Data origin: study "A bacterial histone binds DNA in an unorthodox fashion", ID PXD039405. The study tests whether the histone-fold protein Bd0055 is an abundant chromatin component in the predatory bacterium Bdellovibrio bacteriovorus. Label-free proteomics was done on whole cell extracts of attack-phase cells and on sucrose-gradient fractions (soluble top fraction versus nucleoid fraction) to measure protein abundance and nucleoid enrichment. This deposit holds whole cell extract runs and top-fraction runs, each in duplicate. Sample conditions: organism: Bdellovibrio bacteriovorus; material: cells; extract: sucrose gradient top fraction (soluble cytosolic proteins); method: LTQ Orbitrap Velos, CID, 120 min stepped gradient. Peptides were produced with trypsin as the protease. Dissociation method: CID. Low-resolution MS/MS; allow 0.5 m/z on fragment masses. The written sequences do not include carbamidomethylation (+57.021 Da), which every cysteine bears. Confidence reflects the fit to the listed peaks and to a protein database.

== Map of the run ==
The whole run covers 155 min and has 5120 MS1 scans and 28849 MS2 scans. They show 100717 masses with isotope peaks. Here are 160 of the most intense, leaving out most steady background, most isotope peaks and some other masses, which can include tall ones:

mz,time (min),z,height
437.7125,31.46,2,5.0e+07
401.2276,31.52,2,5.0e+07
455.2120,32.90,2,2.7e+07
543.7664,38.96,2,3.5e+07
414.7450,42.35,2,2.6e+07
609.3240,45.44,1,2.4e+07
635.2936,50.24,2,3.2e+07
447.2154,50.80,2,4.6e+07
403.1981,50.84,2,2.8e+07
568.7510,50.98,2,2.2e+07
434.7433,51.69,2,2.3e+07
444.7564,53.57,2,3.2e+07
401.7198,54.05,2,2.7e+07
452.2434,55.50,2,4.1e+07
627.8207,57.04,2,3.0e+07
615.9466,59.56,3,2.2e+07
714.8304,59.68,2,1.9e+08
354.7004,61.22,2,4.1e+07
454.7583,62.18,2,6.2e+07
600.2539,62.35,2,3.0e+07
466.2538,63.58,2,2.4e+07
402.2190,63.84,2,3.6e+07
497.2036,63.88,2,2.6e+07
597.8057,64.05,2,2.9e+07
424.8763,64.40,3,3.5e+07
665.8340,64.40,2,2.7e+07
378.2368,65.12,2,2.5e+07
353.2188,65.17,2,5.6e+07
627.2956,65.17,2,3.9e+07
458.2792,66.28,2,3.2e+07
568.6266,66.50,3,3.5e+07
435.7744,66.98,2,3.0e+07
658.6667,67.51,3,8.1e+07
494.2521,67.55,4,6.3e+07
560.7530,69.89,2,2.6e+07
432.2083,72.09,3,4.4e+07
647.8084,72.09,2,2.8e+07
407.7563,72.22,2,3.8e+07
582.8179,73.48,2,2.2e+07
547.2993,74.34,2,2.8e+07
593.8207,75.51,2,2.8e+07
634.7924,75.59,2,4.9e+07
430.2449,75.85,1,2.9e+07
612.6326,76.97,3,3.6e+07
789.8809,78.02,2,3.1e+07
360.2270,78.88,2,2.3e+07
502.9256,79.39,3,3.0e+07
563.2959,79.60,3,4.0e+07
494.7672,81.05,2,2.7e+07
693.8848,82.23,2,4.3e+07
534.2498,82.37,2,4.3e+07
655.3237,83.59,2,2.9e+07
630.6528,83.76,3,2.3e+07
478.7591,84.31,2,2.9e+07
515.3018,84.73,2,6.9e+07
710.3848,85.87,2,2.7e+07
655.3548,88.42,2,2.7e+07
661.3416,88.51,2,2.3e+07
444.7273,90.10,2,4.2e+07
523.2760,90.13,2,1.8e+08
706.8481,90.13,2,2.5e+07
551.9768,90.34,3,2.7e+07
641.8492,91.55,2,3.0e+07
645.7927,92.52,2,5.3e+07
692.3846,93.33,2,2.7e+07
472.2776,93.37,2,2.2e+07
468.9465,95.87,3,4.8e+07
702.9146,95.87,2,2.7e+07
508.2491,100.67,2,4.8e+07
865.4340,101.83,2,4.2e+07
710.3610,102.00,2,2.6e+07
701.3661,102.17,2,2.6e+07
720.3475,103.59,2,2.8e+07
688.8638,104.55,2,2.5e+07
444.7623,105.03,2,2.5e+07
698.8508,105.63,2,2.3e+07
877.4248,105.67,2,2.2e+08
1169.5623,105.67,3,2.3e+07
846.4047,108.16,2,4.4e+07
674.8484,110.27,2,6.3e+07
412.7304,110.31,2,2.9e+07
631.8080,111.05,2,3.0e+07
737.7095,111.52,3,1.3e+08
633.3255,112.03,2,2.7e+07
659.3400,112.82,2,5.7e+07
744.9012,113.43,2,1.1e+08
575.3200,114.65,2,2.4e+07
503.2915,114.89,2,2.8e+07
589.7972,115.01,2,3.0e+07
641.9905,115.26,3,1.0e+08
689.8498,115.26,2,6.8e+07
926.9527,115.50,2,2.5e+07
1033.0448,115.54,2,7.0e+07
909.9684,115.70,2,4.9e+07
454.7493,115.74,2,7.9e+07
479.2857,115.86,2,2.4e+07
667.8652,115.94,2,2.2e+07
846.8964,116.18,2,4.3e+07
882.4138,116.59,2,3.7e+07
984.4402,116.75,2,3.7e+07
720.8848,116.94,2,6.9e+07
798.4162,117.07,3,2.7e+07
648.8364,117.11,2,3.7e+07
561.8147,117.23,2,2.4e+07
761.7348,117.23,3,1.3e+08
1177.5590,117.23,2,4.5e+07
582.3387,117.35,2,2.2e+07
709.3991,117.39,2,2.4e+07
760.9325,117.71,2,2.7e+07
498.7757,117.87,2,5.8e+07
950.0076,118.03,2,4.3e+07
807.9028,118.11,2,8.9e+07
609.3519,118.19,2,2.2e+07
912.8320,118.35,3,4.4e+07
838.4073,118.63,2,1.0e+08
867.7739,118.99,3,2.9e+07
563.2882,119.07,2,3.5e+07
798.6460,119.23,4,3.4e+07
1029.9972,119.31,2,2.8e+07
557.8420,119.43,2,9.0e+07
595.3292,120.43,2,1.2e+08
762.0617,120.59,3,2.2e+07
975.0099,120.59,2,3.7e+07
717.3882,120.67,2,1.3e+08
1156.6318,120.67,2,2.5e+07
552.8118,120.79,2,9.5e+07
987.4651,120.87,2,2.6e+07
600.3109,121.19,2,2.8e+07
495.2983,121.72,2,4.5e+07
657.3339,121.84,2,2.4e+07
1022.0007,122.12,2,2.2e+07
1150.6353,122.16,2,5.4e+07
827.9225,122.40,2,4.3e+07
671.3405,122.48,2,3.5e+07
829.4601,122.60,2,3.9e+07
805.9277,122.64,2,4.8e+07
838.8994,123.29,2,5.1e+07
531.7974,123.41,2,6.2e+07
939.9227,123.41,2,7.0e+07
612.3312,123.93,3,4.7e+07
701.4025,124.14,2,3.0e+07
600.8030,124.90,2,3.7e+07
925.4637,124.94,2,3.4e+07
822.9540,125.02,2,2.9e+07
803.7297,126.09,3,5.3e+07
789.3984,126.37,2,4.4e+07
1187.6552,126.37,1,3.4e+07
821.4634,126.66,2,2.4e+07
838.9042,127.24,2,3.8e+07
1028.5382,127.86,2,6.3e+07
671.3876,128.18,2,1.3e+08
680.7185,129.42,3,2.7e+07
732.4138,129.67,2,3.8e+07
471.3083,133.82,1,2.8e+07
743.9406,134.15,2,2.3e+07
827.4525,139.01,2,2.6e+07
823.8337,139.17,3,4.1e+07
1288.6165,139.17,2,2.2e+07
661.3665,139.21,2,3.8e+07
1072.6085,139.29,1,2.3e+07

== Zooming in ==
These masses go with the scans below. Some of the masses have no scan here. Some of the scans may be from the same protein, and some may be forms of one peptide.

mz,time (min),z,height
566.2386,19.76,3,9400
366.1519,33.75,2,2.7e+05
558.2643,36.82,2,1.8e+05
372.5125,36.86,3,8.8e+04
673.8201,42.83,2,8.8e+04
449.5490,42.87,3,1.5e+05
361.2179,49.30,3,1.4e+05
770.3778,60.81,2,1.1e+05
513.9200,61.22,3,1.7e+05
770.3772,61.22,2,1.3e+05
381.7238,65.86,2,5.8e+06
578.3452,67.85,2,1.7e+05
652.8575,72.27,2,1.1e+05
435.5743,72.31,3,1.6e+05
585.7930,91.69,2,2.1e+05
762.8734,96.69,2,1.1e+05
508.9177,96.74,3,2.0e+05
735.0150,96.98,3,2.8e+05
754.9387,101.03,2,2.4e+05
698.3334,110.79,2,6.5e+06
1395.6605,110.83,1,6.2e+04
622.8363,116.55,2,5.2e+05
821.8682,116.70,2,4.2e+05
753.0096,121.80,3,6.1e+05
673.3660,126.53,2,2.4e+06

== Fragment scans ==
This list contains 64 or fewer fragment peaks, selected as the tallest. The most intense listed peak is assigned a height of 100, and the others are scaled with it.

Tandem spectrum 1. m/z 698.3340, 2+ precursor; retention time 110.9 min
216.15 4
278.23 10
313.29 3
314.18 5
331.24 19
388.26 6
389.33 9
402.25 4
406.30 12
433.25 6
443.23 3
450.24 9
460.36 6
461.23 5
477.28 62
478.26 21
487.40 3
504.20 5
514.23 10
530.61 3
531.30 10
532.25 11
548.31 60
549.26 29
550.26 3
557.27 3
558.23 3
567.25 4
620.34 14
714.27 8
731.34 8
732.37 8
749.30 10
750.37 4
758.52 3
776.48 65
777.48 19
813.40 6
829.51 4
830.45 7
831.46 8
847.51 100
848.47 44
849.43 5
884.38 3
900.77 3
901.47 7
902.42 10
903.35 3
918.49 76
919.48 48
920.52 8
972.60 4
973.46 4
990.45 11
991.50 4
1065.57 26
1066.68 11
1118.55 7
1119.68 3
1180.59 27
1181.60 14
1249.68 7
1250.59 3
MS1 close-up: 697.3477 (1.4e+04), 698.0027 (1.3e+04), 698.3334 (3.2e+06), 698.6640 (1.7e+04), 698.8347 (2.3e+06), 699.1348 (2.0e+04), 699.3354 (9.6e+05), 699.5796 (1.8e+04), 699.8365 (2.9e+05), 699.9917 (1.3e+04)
Peptide call: TNDFAAEVAAQMK
Estimated confidence: 0.99
From: Elongation factor Ts (tsf, P61331)
Matched peaks:
216.15 → b_2
278.23 → y_2
313.29 → b_3-H2O
314.18 → b_3-NH3
331.24 → b_3
388.26 → y_3-H2O
406.30 → y_3
450.24 → a_4
477.28 → y_4
478.26 → b_4
531.30 → b_5-H2O or y_5-NH3
532.25 → b_5-NH3
548.31 → y_5
549.26 → b_5
550.26 → b_5 isotope
620.34 → b_6
731.34 → b_7-H2O
732.37 → b_7-NH3
749.30 → b_7
750.37 → b_7 isotope
758.52 → y_7-H2O
776.48 → y_7
777.48 → y_7 isotope
829.51 → y_8-H2O
831.46 → b_8-NH3
847.51 → y_8
902.42 → b_9-NH3
903.35 → b_9-NH3 isotope
918.49 → y_9
972.60 → b_10-H2O
990.45 → b_10
991.50 → b_10 isotope
1065.57 → y_10
1066.68 → y_10 isotope
1118.55 → b_11
1119.68 → b_11 isotope
1180.59 → y_11
1181.60 → y_11 isotope
1249.68 → b_12
1250.59 → b_12 isotope

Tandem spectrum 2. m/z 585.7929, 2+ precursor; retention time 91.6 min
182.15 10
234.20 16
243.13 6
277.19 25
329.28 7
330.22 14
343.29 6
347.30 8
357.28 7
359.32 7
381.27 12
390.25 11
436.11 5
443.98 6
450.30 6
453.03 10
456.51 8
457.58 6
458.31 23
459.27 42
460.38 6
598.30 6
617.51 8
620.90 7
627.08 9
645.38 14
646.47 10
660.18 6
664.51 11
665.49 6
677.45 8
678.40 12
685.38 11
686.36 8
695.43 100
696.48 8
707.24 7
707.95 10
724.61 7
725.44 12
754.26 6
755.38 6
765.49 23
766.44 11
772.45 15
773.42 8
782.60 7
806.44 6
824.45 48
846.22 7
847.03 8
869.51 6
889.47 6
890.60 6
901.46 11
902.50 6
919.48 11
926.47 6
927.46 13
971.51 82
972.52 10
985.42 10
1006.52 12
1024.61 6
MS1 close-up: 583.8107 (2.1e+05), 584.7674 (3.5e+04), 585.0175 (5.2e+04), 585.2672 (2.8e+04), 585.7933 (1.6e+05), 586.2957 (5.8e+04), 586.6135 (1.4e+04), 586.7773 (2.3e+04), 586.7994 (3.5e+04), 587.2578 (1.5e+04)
Peptide call: QAFELNSFSK
Estimated confidence: 0.99
From: Uncharacterized protein (Bd0221, Q6MR77)
Matched peaks:
182.15 → b_2-H2O
234.20 → y_2
329.28 → b_3-H2O
330.22 → b_3-NH3
347.30 → b_3
381.27 → y_3
450.30 → y_4-H2O
458.31 → b_4-H2O
459.27 → b_4-NH3
460.38 → b_4-NH3 isotope
677.45 → y_6-H2O
678.40 → y_6-NH3
685.38 → b_6-H2O
695.43 → y_6
696.48 → y_6 isotope
772.45 → b_7-H2O
806.44 → y_7-H2O
824.45 → y_7
919.48 → b_8-H2O
971.51 → y_8
972.52 → y_8 isotope
1006.52 → b_9-H2O

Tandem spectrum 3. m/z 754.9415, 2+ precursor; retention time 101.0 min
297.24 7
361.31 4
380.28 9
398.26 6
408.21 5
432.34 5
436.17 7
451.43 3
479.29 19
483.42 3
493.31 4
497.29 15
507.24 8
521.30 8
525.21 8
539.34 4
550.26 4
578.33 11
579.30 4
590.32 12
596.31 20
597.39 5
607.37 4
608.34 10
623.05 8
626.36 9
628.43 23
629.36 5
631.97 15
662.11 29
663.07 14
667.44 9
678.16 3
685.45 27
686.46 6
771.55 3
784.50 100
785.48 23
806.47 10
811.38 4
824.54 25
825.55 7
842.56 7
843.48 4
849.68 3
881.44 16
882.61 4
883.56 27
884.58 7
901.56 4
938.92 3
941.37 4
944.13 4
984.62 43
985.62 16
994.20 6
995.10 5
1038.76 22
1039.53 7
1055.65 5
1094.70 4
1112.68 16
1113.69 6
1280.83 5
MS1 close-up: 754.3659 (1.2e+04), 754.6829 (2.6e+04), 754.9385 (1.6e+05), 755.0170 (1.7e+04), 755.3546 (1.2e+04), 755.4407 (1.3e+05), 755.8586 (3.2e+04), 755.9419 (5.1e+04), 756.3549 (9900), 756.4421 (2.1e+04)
Peptide call: EVPAGATVVGPVATLK
Estimated confidence: 0.99
From: Serine acetyltransferase (cysE, Q6MIN7)
Matched peaks:
361.31 → y_3
432.34 → y_4
436.17 → b_5-H2O
497.29 → a_6
507.24 → b_6-H2O
525.21 → b_6
608.34 → b_7-H2O
626.36 → b_7
628.43 → y_6
629.36 → y_6 isotope
631.97 → y_14-H2O^2
667.44 → y_7-H2O
685.45 → y_7
686.46 → y_7 isotope
784.50 → y_8
785.48 → y_8 isotope
806.47 → b_9-H2O
824.54 → b_9
825.55 → b_9 isotope
881.44 → b_10
882.61 → b_10 isotope
883.56 → y_9
884.58 → y_9 isotope
984.62 → y_10
985.62 → y_10 isotope
1055.65 → y_11
1094.70 → y_12-H2O
1112.68 → y_12
1113.69 → y_12 isotope
1280.83 → y_14

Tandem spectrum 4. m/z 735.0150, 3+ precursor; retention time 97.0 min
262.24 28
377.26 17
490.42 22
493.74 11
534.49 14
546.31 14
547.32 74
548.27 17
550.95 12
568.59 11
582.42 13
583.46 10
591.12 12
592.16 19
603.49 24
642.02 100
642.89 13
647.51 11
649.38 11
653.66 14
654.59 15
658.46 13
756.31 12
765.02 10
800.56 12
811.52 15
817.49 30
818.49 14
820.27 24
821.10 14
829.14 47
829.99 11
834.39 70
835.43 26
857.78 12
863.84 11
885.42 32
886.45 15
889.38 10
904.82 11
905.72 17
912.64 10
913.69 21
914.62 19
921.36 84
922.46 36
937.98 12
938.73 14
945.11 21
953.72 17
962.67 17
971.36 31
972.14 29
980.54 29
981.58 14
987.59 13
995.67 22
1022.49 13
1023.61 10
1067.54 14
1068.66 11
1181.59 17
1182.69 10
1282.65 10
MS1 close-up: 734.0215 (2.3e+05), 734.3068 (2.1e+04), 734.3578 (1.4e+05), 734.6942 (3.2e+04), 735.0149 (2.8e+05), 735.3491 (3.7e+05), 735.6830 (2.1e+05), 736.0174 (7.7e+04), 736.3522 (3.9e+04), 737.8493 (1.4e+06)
Peptide call: FRLEGVDYSNTSTGEGLDSR
Estimated confidence: 0.99
From: Uncharacterized protein (Bd0221, Q6MR77)
Matched peaks:
262.24 → y_2
377.26 → y_3
490.42 → y_4
534.49 → b_9^2
546.31 → b_4
547.32 → y_5
548.27 → y_5 isotope
582.42 → b_10-H2O^2
603.49 → b_5 or y_12-H2O^2
642.02 → b_11^2
817.49 → b_7
818.49 → b_7 isotope
829.14 → b_15^2
834.39 → y_8
835.43 → y_8 isotope
857.78 → b_16^2
921.36 → y_9
922.46 → y_9 isotope
971.36 → b_18^2
980.54 → b_8
981.58 → b_8 isotope
1022.49 → y_10
1023.61 → y_10 isotope
1067.54 → b_9
1068.66 → b_9 isotope
1181.59 → b_10
1182.69 → b_10 isotope
1282.65 → b_11

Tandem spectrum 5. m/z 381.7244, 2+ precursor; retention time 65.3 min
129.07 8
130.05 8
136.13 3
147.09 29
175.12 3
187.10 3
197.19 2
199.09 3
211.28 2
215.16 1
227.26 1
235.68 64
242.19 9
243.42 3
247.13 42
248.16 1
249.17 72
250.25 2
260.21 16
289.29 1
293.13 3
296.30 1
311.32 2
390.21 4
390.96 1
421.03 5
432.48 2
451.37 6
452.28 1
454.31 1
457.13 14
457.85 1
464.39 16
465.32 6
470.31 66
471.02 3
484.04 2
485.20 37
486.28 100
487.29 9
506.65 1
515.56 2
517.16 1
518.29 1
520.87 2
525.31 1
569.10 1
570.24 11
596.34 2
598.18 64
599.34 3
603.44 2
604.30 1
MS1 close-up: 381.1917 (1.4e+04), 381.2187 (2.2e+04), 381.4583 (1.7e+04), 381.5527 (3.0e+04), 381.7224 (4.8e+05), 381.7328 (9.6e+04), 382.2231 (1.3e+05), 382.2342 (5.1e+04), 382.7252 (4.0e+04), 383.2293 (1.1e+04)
Peptide call: none found

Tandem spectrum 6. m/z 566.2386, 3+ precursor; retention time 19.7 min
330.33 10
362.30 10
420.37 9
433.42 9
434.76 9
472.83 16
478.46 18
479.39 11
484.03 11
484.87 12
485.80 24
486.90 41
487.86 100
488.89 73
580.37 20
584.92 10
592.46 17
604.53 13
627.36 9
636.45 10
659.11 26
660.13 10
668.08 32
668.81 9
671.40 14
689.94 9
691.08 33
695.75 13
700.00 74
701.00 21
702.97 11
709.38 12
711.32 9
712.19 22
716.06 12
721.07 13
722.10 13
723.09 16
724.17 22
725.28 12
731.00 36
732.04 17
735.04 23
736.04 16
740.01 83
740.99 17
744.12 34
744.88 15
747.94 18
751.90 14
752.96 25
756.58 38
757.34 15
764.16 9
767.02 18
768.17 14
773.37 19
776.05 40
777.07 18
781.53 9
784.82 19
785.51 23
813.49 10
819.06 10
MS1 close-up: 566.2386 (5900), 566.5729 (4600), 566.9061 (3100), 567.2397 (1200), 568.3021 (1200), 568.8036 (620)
Peptide call: none found

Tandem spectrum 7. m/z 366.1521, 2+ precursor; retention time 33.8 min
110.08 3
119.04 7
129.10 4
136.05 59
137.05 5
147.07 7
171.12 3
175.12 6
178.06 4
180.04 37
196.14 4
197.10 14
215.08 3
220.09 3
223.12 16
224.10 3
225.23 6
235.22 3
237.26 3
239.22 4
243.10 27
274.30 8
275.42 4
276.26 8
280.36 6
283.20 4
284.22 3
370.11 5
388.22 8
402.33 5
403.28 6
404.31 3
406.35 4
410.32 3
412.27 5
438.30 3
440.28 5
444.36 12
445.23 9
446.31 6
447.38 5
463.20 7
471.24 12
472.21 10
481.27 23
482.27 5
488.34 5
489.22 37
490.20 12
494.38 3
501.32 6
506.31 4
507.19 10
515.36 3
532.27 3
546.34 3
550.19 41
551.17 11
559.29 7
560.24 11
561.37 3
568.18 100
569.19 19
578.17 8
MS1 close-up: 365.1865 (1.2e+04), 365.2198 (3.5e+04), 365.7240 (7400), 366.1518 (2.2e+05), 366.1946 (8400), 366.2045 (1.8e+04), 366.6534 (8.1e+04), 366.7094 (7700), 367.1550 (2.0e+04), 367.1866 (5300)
Peptide call: unassigned

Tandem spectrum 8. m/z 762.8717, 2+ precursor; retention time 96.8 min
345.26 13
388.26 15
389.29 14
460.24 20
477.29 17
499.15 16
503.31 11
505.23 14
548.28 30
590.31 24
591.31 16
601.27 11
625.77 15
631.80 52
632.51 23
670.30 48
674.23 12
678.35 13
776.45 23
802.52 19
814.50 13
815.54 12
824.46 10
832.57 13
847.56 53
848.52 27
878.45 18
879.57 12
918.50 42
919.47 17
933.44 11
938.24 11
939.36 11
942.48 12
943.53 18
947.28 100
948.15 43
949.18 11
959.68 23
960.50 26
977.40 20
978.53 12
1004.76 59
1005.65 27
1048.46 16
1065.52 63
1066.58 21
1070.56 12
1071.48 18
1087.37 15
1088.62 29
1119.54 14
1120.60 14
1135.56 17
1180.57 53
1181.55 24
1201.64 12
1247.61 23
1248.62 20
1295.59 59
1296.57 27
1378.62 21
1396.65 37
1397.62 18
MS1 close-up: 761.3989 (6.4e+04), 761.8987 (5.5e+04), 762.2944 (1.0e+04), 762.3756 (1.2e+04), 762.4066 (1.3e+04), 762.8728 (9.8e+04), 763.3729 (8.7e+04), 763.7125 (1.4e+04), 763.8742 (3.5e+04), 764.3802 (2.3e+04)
Relative to scan 1, this peptide measures about 129.08 Da heavier. The peaks in common include that scan's y_4, y_5, y_7, y_8, y_9, y_10 and y_11. Shifted by that mass: scan 1's b_2 to 345.26 (b_3 here), b_3 to 460.24 (b_4 here), b_5 to 678.35 (b_6 here), b_7 to 878.45 (b_8 here), b_10 to 1119.54 (b_11 here).
Peptide call: KTN[+0.9840]DFAAEVAAQMK
Estimated confidence: 0.95
From: Elongation factor Ts (tsf, P61331)
Matched peaks:
345.26 → b_3
388.26 → y_3-H2O
460.24 → b_4
477.29 → y_4
548.28 → y_5
590.31 → b_5-NH3
678.35 → b_6
776.45 → y_7
847.56 → y_8
848.52 → y_8 isotope
878.45 → b_8
879.57 → b_8 isotope
918.50 → y_9
919.47 → y_9 isotope
960.50 → b_9-NH3
977.40 → b_9
978.53 → b_9 isotope
1048.46 → b_10
1065.52 → y_10
1066.58 → y_10 isotope
1119.54 → b_11
1180.57 → y_11
1181.55 → y_11 isotope
1247.61 → b_12
1248.62 → b_12 isotope
1295.59 → y_12
1296.57 → y_12 isotope
1378.62 → b_13
1396.65 → y_13
1397.62 → y_13 isotope

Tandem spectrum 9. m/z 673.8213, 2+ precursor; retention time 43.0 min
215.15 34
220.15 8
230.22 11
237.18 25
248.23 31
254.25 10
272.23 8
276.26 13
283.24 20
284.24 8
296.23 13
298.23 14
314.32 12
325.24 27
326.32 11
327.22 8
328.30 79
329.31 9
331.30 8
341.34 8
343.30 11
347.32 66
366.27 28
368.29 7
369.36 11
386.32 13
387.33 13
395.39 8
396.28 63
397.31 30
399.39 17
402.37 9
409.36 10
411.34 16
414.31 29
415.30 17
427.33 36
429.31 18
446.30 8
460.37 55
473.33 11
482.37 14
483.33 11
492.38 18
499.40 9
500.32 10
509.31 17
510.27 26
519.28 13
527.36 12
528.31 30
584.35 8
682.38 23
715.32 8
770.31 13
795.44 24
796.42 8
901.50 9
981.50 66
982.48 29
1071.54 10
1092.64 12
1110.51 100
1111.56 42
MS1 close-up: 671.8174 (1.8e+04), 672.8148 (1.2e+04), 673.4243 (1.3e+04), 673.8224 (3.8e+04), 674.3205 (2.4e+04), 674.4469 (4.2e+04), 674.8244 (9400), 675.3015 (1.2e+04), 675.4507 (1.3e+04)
Peptide call: VHEGELYNETR
Estimated confidence: 0.99
From: Outer membrane protein assembly factor BamA (Bd1493, Q6MMX9)
Matched peaks:
220.15 → b_2-NH3
237.18 → b_2
276.26 → y_2
366.27 → b_3
395.39 → a_4
519.28 → y_4
682.38 → y_5
795.44 → y_6
796.42 → y_6 isotope
981.50 → y_8
982.48 → y_8 isotope
1071.54 → b_9
1110.51 → y_9
1111.56 → y_9 isotope

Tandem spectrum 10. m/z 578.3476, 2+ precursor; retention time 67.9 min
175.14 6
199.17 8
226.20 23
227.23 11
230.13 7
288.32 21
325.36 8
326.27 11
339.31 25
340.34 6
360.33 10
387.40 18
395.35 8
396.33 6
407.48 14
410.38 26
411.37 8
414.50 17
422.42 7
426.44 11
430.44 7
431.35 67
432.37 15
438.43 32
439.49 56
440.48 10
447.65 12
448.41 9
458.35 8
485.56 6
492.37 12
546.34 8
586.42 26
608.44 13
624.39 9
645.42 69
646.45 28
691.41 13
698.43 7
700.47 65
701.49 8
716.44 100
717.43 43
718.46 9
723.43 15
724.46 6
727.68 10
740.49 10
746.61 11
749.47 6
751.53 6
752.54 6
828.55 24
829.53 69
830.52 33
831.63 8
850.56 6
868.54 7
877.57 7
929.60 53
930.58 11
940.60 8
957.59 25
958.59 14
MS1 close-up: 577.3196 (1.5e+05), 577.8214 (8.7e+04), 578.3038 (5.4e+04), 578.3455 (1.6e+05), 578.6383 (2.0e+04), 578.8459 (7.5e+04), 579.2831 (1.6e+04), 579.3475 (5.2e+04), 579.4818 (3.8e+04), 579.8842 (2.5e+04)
Peptide call: LLTQNQAVLR
Estimated confidence: 0.99
From: Phosphoribosylformylglycinamidine synthase I (purQ, Q6MIZ1)
Matched peaks:
175.14 → y_1
199.17 → a_2
227.23 → b_2
288.32 → y_2
387.40 → y_3
438.43 → b_4-H2O
458.35 → y_4
586.42 → y_5
698.43 → b_6
700.47 → y_6
701.49 → y_6 isotope
751.53 → b_7-H2O
828.55 → y_7
850.56 → b_8-H2O
868.54 → b_8
929.60 → y_8
930.58 → y_8 isotope

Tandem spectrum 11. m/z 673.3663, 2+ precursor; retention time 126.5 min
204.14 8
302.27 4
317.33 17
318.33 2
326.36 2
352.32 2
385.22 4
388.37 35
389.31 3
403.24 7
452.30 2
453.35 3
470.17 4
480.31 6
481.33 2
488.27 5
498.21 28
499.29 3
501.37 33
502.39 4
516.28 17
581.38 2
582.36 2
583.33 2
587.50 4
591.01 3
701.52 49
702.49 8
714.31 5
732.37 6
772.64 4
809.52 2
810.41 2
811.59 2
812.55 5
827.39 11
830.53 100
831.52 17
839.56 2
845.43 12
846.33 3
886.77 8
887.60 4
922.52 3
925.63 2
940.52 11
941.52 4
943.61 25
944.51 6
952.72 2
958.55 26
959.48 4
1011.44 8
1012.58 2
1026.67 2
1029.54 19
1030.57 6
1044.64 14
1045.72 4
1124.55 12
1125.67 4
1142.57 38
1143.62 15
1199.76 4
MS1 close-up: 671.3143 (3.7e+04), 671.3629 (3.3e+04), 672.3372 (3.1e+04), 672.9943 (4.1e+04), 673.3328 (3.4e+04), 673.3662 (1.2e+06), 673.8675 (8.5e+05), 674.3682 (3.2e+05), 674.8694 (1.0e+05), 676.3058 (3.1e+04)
Peptide call: GDETLESLLALGK
Estimated confidence: 0.99
From: Uncharacterized protein (Bd2746, Q6MJM7)
Matched peaks:
204.14 → y_2
302.27 → b_3
317.33 → y_3
385.22 → b_4-H2O
388.37 → y_4
389.31 → y_4 isotope
403.24 → b_4
488.27 → a_5
498.21 → b_5-H2O
499.29 → b_5-H2O isotope
501.37 → y_5
502.39 → y_5 isotope
516.28 → b_5
587.50 → y_11^2
701.52 → y_7
702.49 → y_7 isotope
714.31 → b_7-H2O
732.37 → b_7
812.55 → y_8-H2O
827.39 → b_8-H2O
830.53 → y_8
831.52 → y_8 isotope
845.43 → b_8
846.33 → b_8 isotope
925.63 → y_9-H2O
940.52 → b_9-H2O
941.52 → b_9-H2O isotope
943.61 → y_9
944.51 → y_9 isotope
958.55 → b_9
959.48 → b_9 isotope
1011.44 → b_10-H2O
1012.58 → b_10-H2O isotope
1026.67 → y_10-H2O
1029.54 → b_10
1030.57 → b_10 isotope
1044.64 → y_10
1045.72 → y_10 isotope
1124.55 → b_11-H2O
1125.67 → b_11-H2O isotope
1142.57 → b_11
1143.62 → b_11 isotope
1199.76 → b_12

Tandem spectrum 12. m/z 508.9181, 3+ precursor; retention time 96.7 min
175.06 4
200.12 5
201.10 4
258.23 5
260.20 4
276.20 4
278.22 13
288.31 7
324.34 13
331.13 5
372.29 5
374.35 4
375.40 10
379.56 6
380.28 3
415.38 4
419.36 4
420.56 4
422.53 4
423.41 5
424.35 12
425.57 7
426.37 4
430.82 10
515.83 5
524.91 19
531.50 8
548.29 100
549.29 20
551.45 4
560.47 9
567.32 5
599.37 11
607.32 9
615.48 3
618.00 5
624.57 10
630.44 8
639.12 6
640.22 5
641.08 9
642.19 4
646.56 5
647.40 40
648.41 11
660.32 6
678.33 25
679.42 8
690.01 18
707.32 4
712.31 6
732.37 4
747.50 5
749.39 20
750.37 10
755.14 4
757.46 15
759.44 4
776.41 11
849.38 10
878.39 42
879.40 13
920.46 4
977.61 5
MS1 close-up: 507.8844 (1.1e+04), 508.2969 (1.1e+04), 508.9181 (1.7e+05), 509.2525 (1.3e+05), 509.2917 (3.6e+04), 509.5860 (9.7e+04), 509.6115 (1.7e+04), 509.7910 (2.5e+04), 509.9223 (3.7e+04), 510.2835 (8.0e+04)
The same neutral mass as scan 8, in a different charge state and at about the same time. Recurring here: scan 8's b_6, b_8, b_9, y_5 and y_7.
Peptide call: KTN[+0.9840]DFAAEVAAQMK
Estimated confidence: 0.95
From: Elongation factor Ts (tsf, P61331)
Matched peaks:
260.20 → y_2-H2O
278.22 → y_2
324.34 → y_6^2
375.40 → b_7^2
424.35 → y_8^2
430.82 → b_8-H2O^2
524.91 → b_10^2
548.29 → y_5
549.29 → y_5 isotope
560.47 → b_11^2
607.32 → b_5
624.57 → b_12^2
630.44 → y_6-NH3
647.40 → y_6
660.32 → b_6-H2O
678.33 → b_6
679.42 → b_6 isotope
690.01 → b_13^2 or y_13-H2O^2
732.37 → b_7-NH3
749.39 → b_7
750.37 → b_7 isotope
759.44 → y_7-NH3
776.41 → y_7
878.39 → b_8
879.40 → b_8 isotope
977.61 → b_9

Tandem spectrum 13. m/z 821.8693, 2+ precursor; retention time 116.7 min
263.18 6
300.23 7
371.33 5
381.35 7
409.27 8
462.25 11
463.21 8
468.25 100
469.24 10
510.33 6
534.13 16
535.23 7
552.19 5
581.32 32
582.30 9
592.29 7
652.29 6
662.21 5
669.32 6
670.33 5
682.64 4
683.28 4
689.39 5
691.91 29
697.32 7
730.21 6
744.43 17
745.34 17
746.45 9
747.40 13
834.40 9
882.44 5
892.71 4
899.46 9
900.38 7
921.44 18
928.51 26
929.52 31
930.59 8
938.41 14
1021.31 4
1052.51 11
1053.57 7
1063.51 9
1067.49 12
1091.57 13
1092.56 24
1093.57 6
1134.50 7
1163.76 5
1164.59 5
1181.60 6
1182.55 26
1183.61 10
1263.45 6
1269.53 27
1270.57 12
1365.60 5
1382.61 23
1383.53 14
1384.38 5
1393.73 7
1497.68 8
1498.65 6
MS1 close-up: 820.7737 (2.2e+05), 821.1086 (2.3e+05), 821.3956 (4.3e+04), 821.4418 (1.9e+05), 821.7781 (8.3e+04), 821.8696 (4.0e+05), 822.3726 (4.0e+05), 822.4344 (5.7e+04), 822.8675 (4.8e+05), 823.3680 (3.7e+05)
Peptide call: SYDDAYIAYAEAYK
Estimated confidence: 0.90
From: Uncharacterized protein (Bd0221, Q6MR77)
Matched peaks:
381.35 → y_3
510.33 → y_4
534.13 → b_5-H2O
535.23 → b_5-H2O isotope
552.19 → b_5
581.32 → y_5
582.30 → y_5 isotope
697.32 → b_6-H2O
744.43 → y_6
899.46 → b_8
928.51 → y_8
1091.57 → y_9

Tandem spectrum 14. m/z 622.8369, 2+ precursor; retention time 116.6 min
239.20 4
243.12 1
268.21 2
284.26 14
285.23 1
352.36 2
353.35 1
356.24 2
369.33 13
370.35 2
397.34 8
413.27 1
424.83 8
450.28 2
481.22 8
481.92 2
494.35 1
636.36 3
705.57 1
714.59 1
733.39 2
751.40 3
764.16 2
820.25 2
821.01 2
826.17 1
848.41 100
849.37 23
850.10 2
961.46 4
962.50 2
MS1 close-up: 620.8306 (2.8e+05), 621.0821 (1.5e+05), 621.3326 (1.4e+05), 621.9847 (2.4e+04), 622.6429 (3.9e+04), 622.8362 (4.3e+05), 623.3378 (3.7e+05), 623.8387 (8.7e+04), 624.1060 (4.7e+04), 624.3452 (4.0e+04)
Peptide call: LGLLPDADFQR
Estimated confidence: 0.99
From: Phosphoribosylformylglycinamidine synthase I (purQ, Q6MIZ1)
Matched peaks:
284.26 → b_3
369.33 → a_4
397.34 → b_4
424.83 → y_7^2
450.28 → y_3
481.22 → y_8^2
494.35 → b_5
636.36 → y_5
751.40 → y_6
848.41 → y_7
849.37 → y_7 isotope
961.46 → y_8
962.50 → y_8 isotope

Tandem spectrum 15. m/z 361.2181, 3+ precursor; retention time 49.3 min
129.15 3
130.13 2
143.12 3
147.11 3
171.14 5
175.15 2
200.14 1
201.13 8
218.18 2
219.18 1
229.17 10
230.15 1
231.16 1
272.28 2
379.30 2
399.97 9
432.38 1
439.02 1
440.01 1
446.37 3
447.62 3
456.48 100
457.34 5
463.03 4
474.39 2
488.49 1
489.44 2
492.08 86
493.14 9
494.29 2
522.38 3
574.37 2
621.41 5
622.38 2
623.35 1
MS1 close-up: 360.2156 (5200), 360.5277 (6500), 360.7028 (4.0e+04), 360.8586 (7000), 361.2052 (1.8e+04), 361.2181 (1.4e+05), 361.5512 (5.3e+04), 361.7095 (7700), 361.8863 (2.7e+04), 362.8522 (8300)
Peptide call: VAISHGALSVK
Estimated confidence: 0.99
From: Flagellar P-ring protein (flgI, Q6MQD7)
Matched peaks:
129.15 → y_1-H2O
143.12 → a_2
147.11 → y_1
171.14 → b_2
229.17 → y_2-NH3
399.97 → y_8^2
446.37 → y_4
456.48 → y_9^2
492.08 → y_10^2
574.37 → y_6

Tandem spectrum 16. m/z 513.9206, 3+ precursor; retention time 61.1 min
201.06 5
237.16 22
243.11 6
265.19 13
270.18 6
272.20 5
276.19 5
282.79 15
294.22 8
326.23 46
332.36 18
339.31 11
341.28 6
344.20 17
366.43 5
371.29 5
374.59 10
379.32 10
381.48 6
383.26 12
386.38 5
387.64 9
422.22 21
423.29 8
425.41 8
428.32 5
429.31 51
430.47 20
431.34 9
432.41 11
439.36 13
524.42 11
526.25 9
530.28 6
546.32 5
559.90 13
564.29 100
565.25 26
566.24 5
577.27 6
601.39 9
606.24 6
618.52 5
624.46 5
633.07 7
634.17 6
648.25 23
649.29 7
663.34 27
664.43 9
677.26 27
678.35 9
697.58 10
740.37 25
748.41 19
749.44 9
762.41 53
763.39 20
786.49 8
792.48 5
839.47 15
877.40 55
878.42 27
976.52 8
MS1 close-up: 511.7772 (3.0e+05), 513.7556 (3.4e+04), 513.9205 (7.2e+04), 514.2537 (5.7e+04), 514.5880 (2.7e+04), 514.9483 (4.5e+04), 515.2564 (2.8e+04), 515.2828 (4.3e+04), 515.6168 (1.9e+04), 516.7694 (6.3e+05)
Peptide call: KTNDFAAEVAAQM[+15.9949]K
Estimated confidence: 0.99
From: Elongation factor Ts (tsf, P61331)
Matched peaks:
276.19 → y_2-H2O
282.79 → y_5^2
294.22 → y_2
326.23 → b_3-H2O
332.36 → y_6^2
339.31 → b_6^2
344.20 → b_3
374.59 → b_7^2
422.22 → y_3
423.29 → y_3 isotope
432.41 → y_8^2
439.36 → b_8^2
524.42 → b_10^2
546.32 → y_5-H2O
559.90 → b_11^2
564.29 → y_5
565.25 → y_5 isotope
606.24 → b_5
663.34 → y_6
664.43 → y_6 isotope
677.26 → b_6
678.35 → b_6 isotope
697.58 → b_13^2 or y_13-H2O^2
748.41 → b_7
749.44 → b_7 isotope
792.48 → y_7
877.40 → b_8
878.42 → b_8 isotope
976.52 → b_9

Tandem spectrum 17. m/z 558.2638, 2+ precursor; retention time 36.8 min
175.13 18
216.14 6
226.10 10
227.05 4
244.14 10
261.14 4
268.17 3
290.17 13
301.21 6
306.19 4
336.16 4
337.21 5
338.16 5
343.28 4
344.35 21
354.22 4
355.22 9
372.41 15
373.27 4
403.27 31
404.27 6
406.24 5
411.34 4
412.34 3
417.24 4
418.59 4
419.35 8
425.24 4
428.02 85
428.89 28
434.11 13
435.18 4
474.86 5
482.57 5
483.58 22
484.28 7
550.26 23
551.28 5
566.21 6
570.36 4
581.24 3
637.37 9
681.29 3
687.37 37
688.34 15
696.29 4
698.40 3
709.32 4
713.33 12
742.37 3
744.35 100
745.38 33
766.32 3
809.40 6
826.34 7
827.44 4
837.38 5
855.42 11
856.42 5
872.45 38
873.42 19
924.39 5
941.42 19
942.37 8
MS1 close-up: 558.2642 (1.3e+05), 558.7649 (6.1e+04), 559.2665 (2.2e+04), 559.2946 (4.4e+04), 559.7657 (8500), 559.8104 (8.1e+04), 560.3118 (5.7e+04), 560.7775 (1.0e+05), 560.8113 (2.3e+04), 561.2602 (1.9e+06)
Peptide call: NEQGHFIDR
Estimated confidence: 0.99
From: Phosphoribosylformylglycinamidine synthase I (purQ, Q6MIZ1)
Matched peaks:
175.13 → y_1
216.14 → a_2
226.10 → b_2-H2O
244.14 → b_2
290.17 → y_2
344.35 → y_5^2
354.22 → b_3-H2O
355.22 → b_3-NH3
403.27 → y_3
404.27 → y_3 isotope
550.26 → y_4
551.28 → y_4 isotope
566.21 → b_5
687.37 → y_5
688.34 → y_5 isotope
696.29 → b_6-NH3
713.33 → b_6
744.35 → y_6
745.38 → y_6 isotope
809.40 → b_7-NH3
826.34 → b_7
827.44 → b_7 isotope
855.42 → y_7-NH3
856.42 → y_7-NH3 isotope
872.45 → y_7
873.42 → y_7 isotope
924.39 → b_8-NH3
941.42 → b_8
942.37 → b_8 isotope

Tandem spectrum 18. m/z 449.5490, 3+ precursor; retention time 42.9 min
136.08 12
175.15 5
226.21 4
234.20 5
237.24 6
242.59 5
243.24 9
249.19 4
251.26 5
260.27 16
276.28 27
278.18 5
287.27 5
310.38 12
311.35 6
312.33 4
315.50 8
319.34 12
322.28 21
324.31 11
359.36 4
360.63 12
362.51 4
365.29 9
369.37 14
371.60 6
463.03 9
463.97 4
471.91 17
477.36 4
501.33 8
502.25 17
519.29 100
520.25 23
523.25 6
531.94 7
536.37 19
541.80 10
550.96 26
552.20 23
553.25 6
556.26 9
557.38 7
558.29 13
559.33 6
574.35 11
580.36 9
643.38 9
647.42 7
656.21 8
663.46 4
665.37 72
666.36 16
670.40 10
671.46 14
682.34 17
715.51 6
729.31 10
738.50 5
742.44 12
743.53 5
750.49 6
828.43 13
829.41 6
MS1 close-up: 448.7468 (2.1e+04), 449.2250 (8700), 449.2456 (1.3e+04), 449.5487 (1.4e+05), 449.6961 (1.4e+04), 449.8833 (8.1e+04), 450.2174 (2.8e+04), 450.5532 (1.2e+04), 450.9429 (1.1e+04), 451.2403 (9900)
Same neutral mass as scan 9, at another charge and at about the same time. Shared peaks include that scan's b_2, y_2, y_4 and y_5.
Peptide call: VHEGELYNETR
Estimated confidence: 0.99
From: Outer membrane protein assembly factor BamA (Bd1493, Q6MMX9)
Matched peaks:
136.08 → immonium Y
175.15 → y_1
237.24 → b_2
260.27 → y_4^2
276.28 → y_2
324.31 → b_6-H2O^2
463.03 → y_7^2 or b_8-H2O^2
471.91 → b_8^2
502.25 → y_4-NH3
519.29 → y_4
520.25 → y_4 isotope
536.37 → b_9^2
665.37 → b_6
666.36 → b_6 isotope
682.34 → y_5
828.43 → b_7
829.41 → b_7 isotope

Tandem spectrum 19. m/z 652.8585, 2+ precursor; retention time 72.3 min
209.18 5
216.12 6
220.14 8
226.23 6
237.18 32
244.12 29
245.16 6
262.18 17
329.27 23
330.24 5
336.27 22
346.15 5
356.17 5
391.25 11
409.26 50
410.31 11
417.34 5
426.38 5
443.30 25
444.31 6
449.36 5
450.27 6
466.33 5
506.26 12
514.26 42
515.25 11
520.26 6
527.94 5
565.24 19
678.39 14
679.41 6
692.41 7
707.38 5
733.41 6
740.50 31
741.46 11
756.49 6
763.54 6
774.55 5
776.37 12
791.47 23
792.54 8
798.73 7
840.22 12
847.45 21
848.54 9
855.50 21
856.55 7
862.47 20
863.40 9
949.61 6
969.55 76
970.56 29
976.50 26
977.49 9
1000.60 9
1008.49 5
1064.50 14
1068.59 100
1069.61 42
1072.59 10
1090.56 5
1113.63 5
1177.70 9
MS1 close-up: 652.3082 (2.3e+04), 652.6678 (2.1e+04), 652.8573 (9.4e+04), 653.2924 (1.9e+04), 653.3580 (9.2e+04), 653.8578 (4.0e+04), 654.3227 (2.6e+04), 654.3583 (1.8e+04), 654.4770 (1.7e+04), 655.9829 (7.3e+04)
Peptide call: VHVNDLLANPGR
Estimated confidence: 0.99
From: Phosphoribosylformylglycinamidine synthase I (purQ, Q6MIZ1)
Matched peaks:
209.18 → a_2
220.14 → b_2-NH3
237.18 → b_2
329.27 → y_3
336.27 → b_3
443.30 → y_4
444.31 → y_4 isotope
450.27 → b_4
514.26 → y_5
515.25 → y_5 isotope
565.24 → b_5
678.39 → b_6
679.41 → b_6 isotope
740.50 → y_7
741.46 → y_7 isotope
763.54 → a_7
774.55 → b_7-NH3
791.47 → b_7
792.54 → b_7 isotope
855.50 → y_8
856.55 → y_8 isotope
862.47 → b_8
863.40 → b_8 isotope
969.55 → y_9
970.56 → y_9 isotope
976.50 → b_9
977.49 → b_9 isotope
1068.59 → y_10
1069.61 → y_10 isotope
1113.63 → b_11-NH3

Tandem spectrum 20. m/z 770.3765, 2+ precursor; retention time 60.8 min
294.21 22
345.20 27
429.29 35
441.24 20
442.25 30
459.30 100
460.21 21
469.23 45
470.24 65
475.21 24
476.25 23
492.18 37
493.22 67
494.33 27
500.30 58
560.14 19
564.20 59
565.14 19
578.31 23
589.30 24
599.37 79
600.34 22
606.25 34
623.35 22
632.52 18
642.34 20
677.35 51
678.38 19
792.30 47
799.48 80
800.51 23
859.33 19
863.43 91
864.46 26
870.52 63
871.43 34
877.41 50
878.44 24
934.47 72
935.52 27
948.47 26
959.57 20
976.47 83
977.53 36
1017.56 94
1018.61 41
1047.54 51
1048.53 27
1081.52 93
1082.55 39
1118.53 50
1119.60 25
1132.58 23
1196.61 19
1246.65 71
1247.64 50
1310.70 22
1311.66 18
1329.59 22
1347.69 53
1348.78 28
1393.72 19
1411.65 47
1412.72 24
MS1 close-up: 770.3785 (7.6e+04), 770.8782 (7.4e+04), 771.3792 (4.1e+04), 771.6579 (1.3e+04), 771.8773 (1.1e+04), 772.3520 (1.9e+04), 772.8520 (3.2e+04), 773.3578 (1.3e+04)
The same neutral mass as scan 16, at another charge and at about the same time. Shared peaks include that scan's b_5, b_6, b_8, b_9, y_2, y_5 and y_7.
Peptide call: KTNDFAAEVAAQM[+15.9949]K
Estimated confidence: 0.99
From: Elongation factor Ts (tsf, P61331)
Matched peaks:
294.21 → y_2
441.24 → b_4-H2O
442.25 → b_4-NH3
459.30 → b_4
460.21 → b_4 isotope
475.21 → y_4-H2O
493.22 → y_4
494.33 → y_4 isotope
564.20 → y_5
565.14 → y_5 isotope
578.31 → a_5
589.30 → b_5-NH3
606.25 → b_5
677.35 → b_6
678.38 → b_6 isotope
792.30 → y_7
859.33 → b_8-H2O
863.43 → y_8
864.46 → y_8 isotope
877.41 → b_8
878.44 → b_8 isotope
934.47 → y_9
935.52 → y_9 isotope
948.47 → a_9
976.47 → b_9
977.53 → b_9 isotope
1047.54 → b_10
1048.53 → b_10 isotope
1081.52 → y_10
1082.55 → y_10 isotope
1118.53 → b_11
1119.60 → b_11 isotope
1196.61 → y_11
1246.65 → b_12
1247.64 → b_12 isotope
1310.70 → y_12
1311.66 → y_12 isotope
1393.72 → b_13
1411.65 → y_13
1412.72 → y_13 isotope

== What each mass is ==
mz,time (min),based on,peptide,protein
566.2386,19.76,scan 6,unlabelled,-
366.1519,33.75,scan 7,unlabelled,-
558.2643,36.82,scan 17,NEQGHFIDR,purQ
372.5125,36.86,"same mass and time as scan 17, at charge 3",NEQGHFIDR,purQ
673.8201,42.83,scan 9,VHEGELYNETR,Outer membrane protein assembly factor BamA (Q6MMX9)
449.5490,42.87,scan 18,VHEGELYNETR,Outer membrane protein assembly factor BamA (Q6MMX9)
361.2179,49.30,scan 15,VAISHGALSVK,flgI
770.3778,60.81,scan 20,KTNDFAAEVAAQM[+15.9949]K,tsf
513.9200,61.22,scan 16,KTNDFAAEVAAQM[+15.9949]K,tsf
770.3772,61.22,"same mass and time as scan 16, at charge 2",KTNDFAAEVAAQM[+15.9949]K,tsf
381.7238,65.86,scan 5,unlabelled,-
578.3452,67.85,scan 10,LLTQNQAVLR,purQ
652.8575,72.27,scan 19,VHVNDLLANPGR,purQ
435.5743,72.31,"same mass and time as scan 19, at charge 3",VHVNDLLANPGR,purQ
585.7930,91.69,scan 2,QAFELNSFSK,Uncharacterized protein (Q6MR77)
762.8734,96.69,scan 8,KTN[+0.9840]DFAAEVAAQMK,tsf
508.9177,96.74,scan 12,KTN[+0.9840]DFAAEVAAQMK,tsf
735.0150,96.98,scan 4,FRLEGVDYSNTSTGEGLDSR,Uncharacterized protein (Q6MR77)
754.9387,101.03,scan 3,EVPAGATVVGPVATLK,cysE
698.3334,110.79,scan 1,TNDFAAEVAAQMK,tsf
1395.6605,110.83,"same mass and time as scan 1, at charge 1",TNDFAAEVAAQMK,tsf
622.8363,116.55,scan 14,LGLLPDADFQR,purQ
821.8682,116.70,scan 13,SYDDAYIAYAEAYK,Uncharacterized protein (Q6MR77)
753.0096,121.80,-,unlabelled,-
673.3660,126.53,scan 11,GDETLESLLALGK,Uncharacterized protein (Q6MJM7)

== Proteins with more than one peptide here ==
- Scans 1, 8, 12, 16 and 20: 2 peptides of Elongation factor Ts (tsf, P61331). These scans cover residues 293-306 of its 308 residues.
- Scans 2, 4 and 13: 3 peptides of Uncharacterized protein (Bd0221, Q6MR77). These scans cover residues 163-172, 184-197 and 380-399 of its 417 residues.
- Scans 10, 14, 17 and 19: 4 peptides of Phosphoribosylformylglycinamidine synthase I (purQ, Q6MIZ1). These scans cover residues 26-37, 96-106, 113-121 and 165-174 of its 239 residues.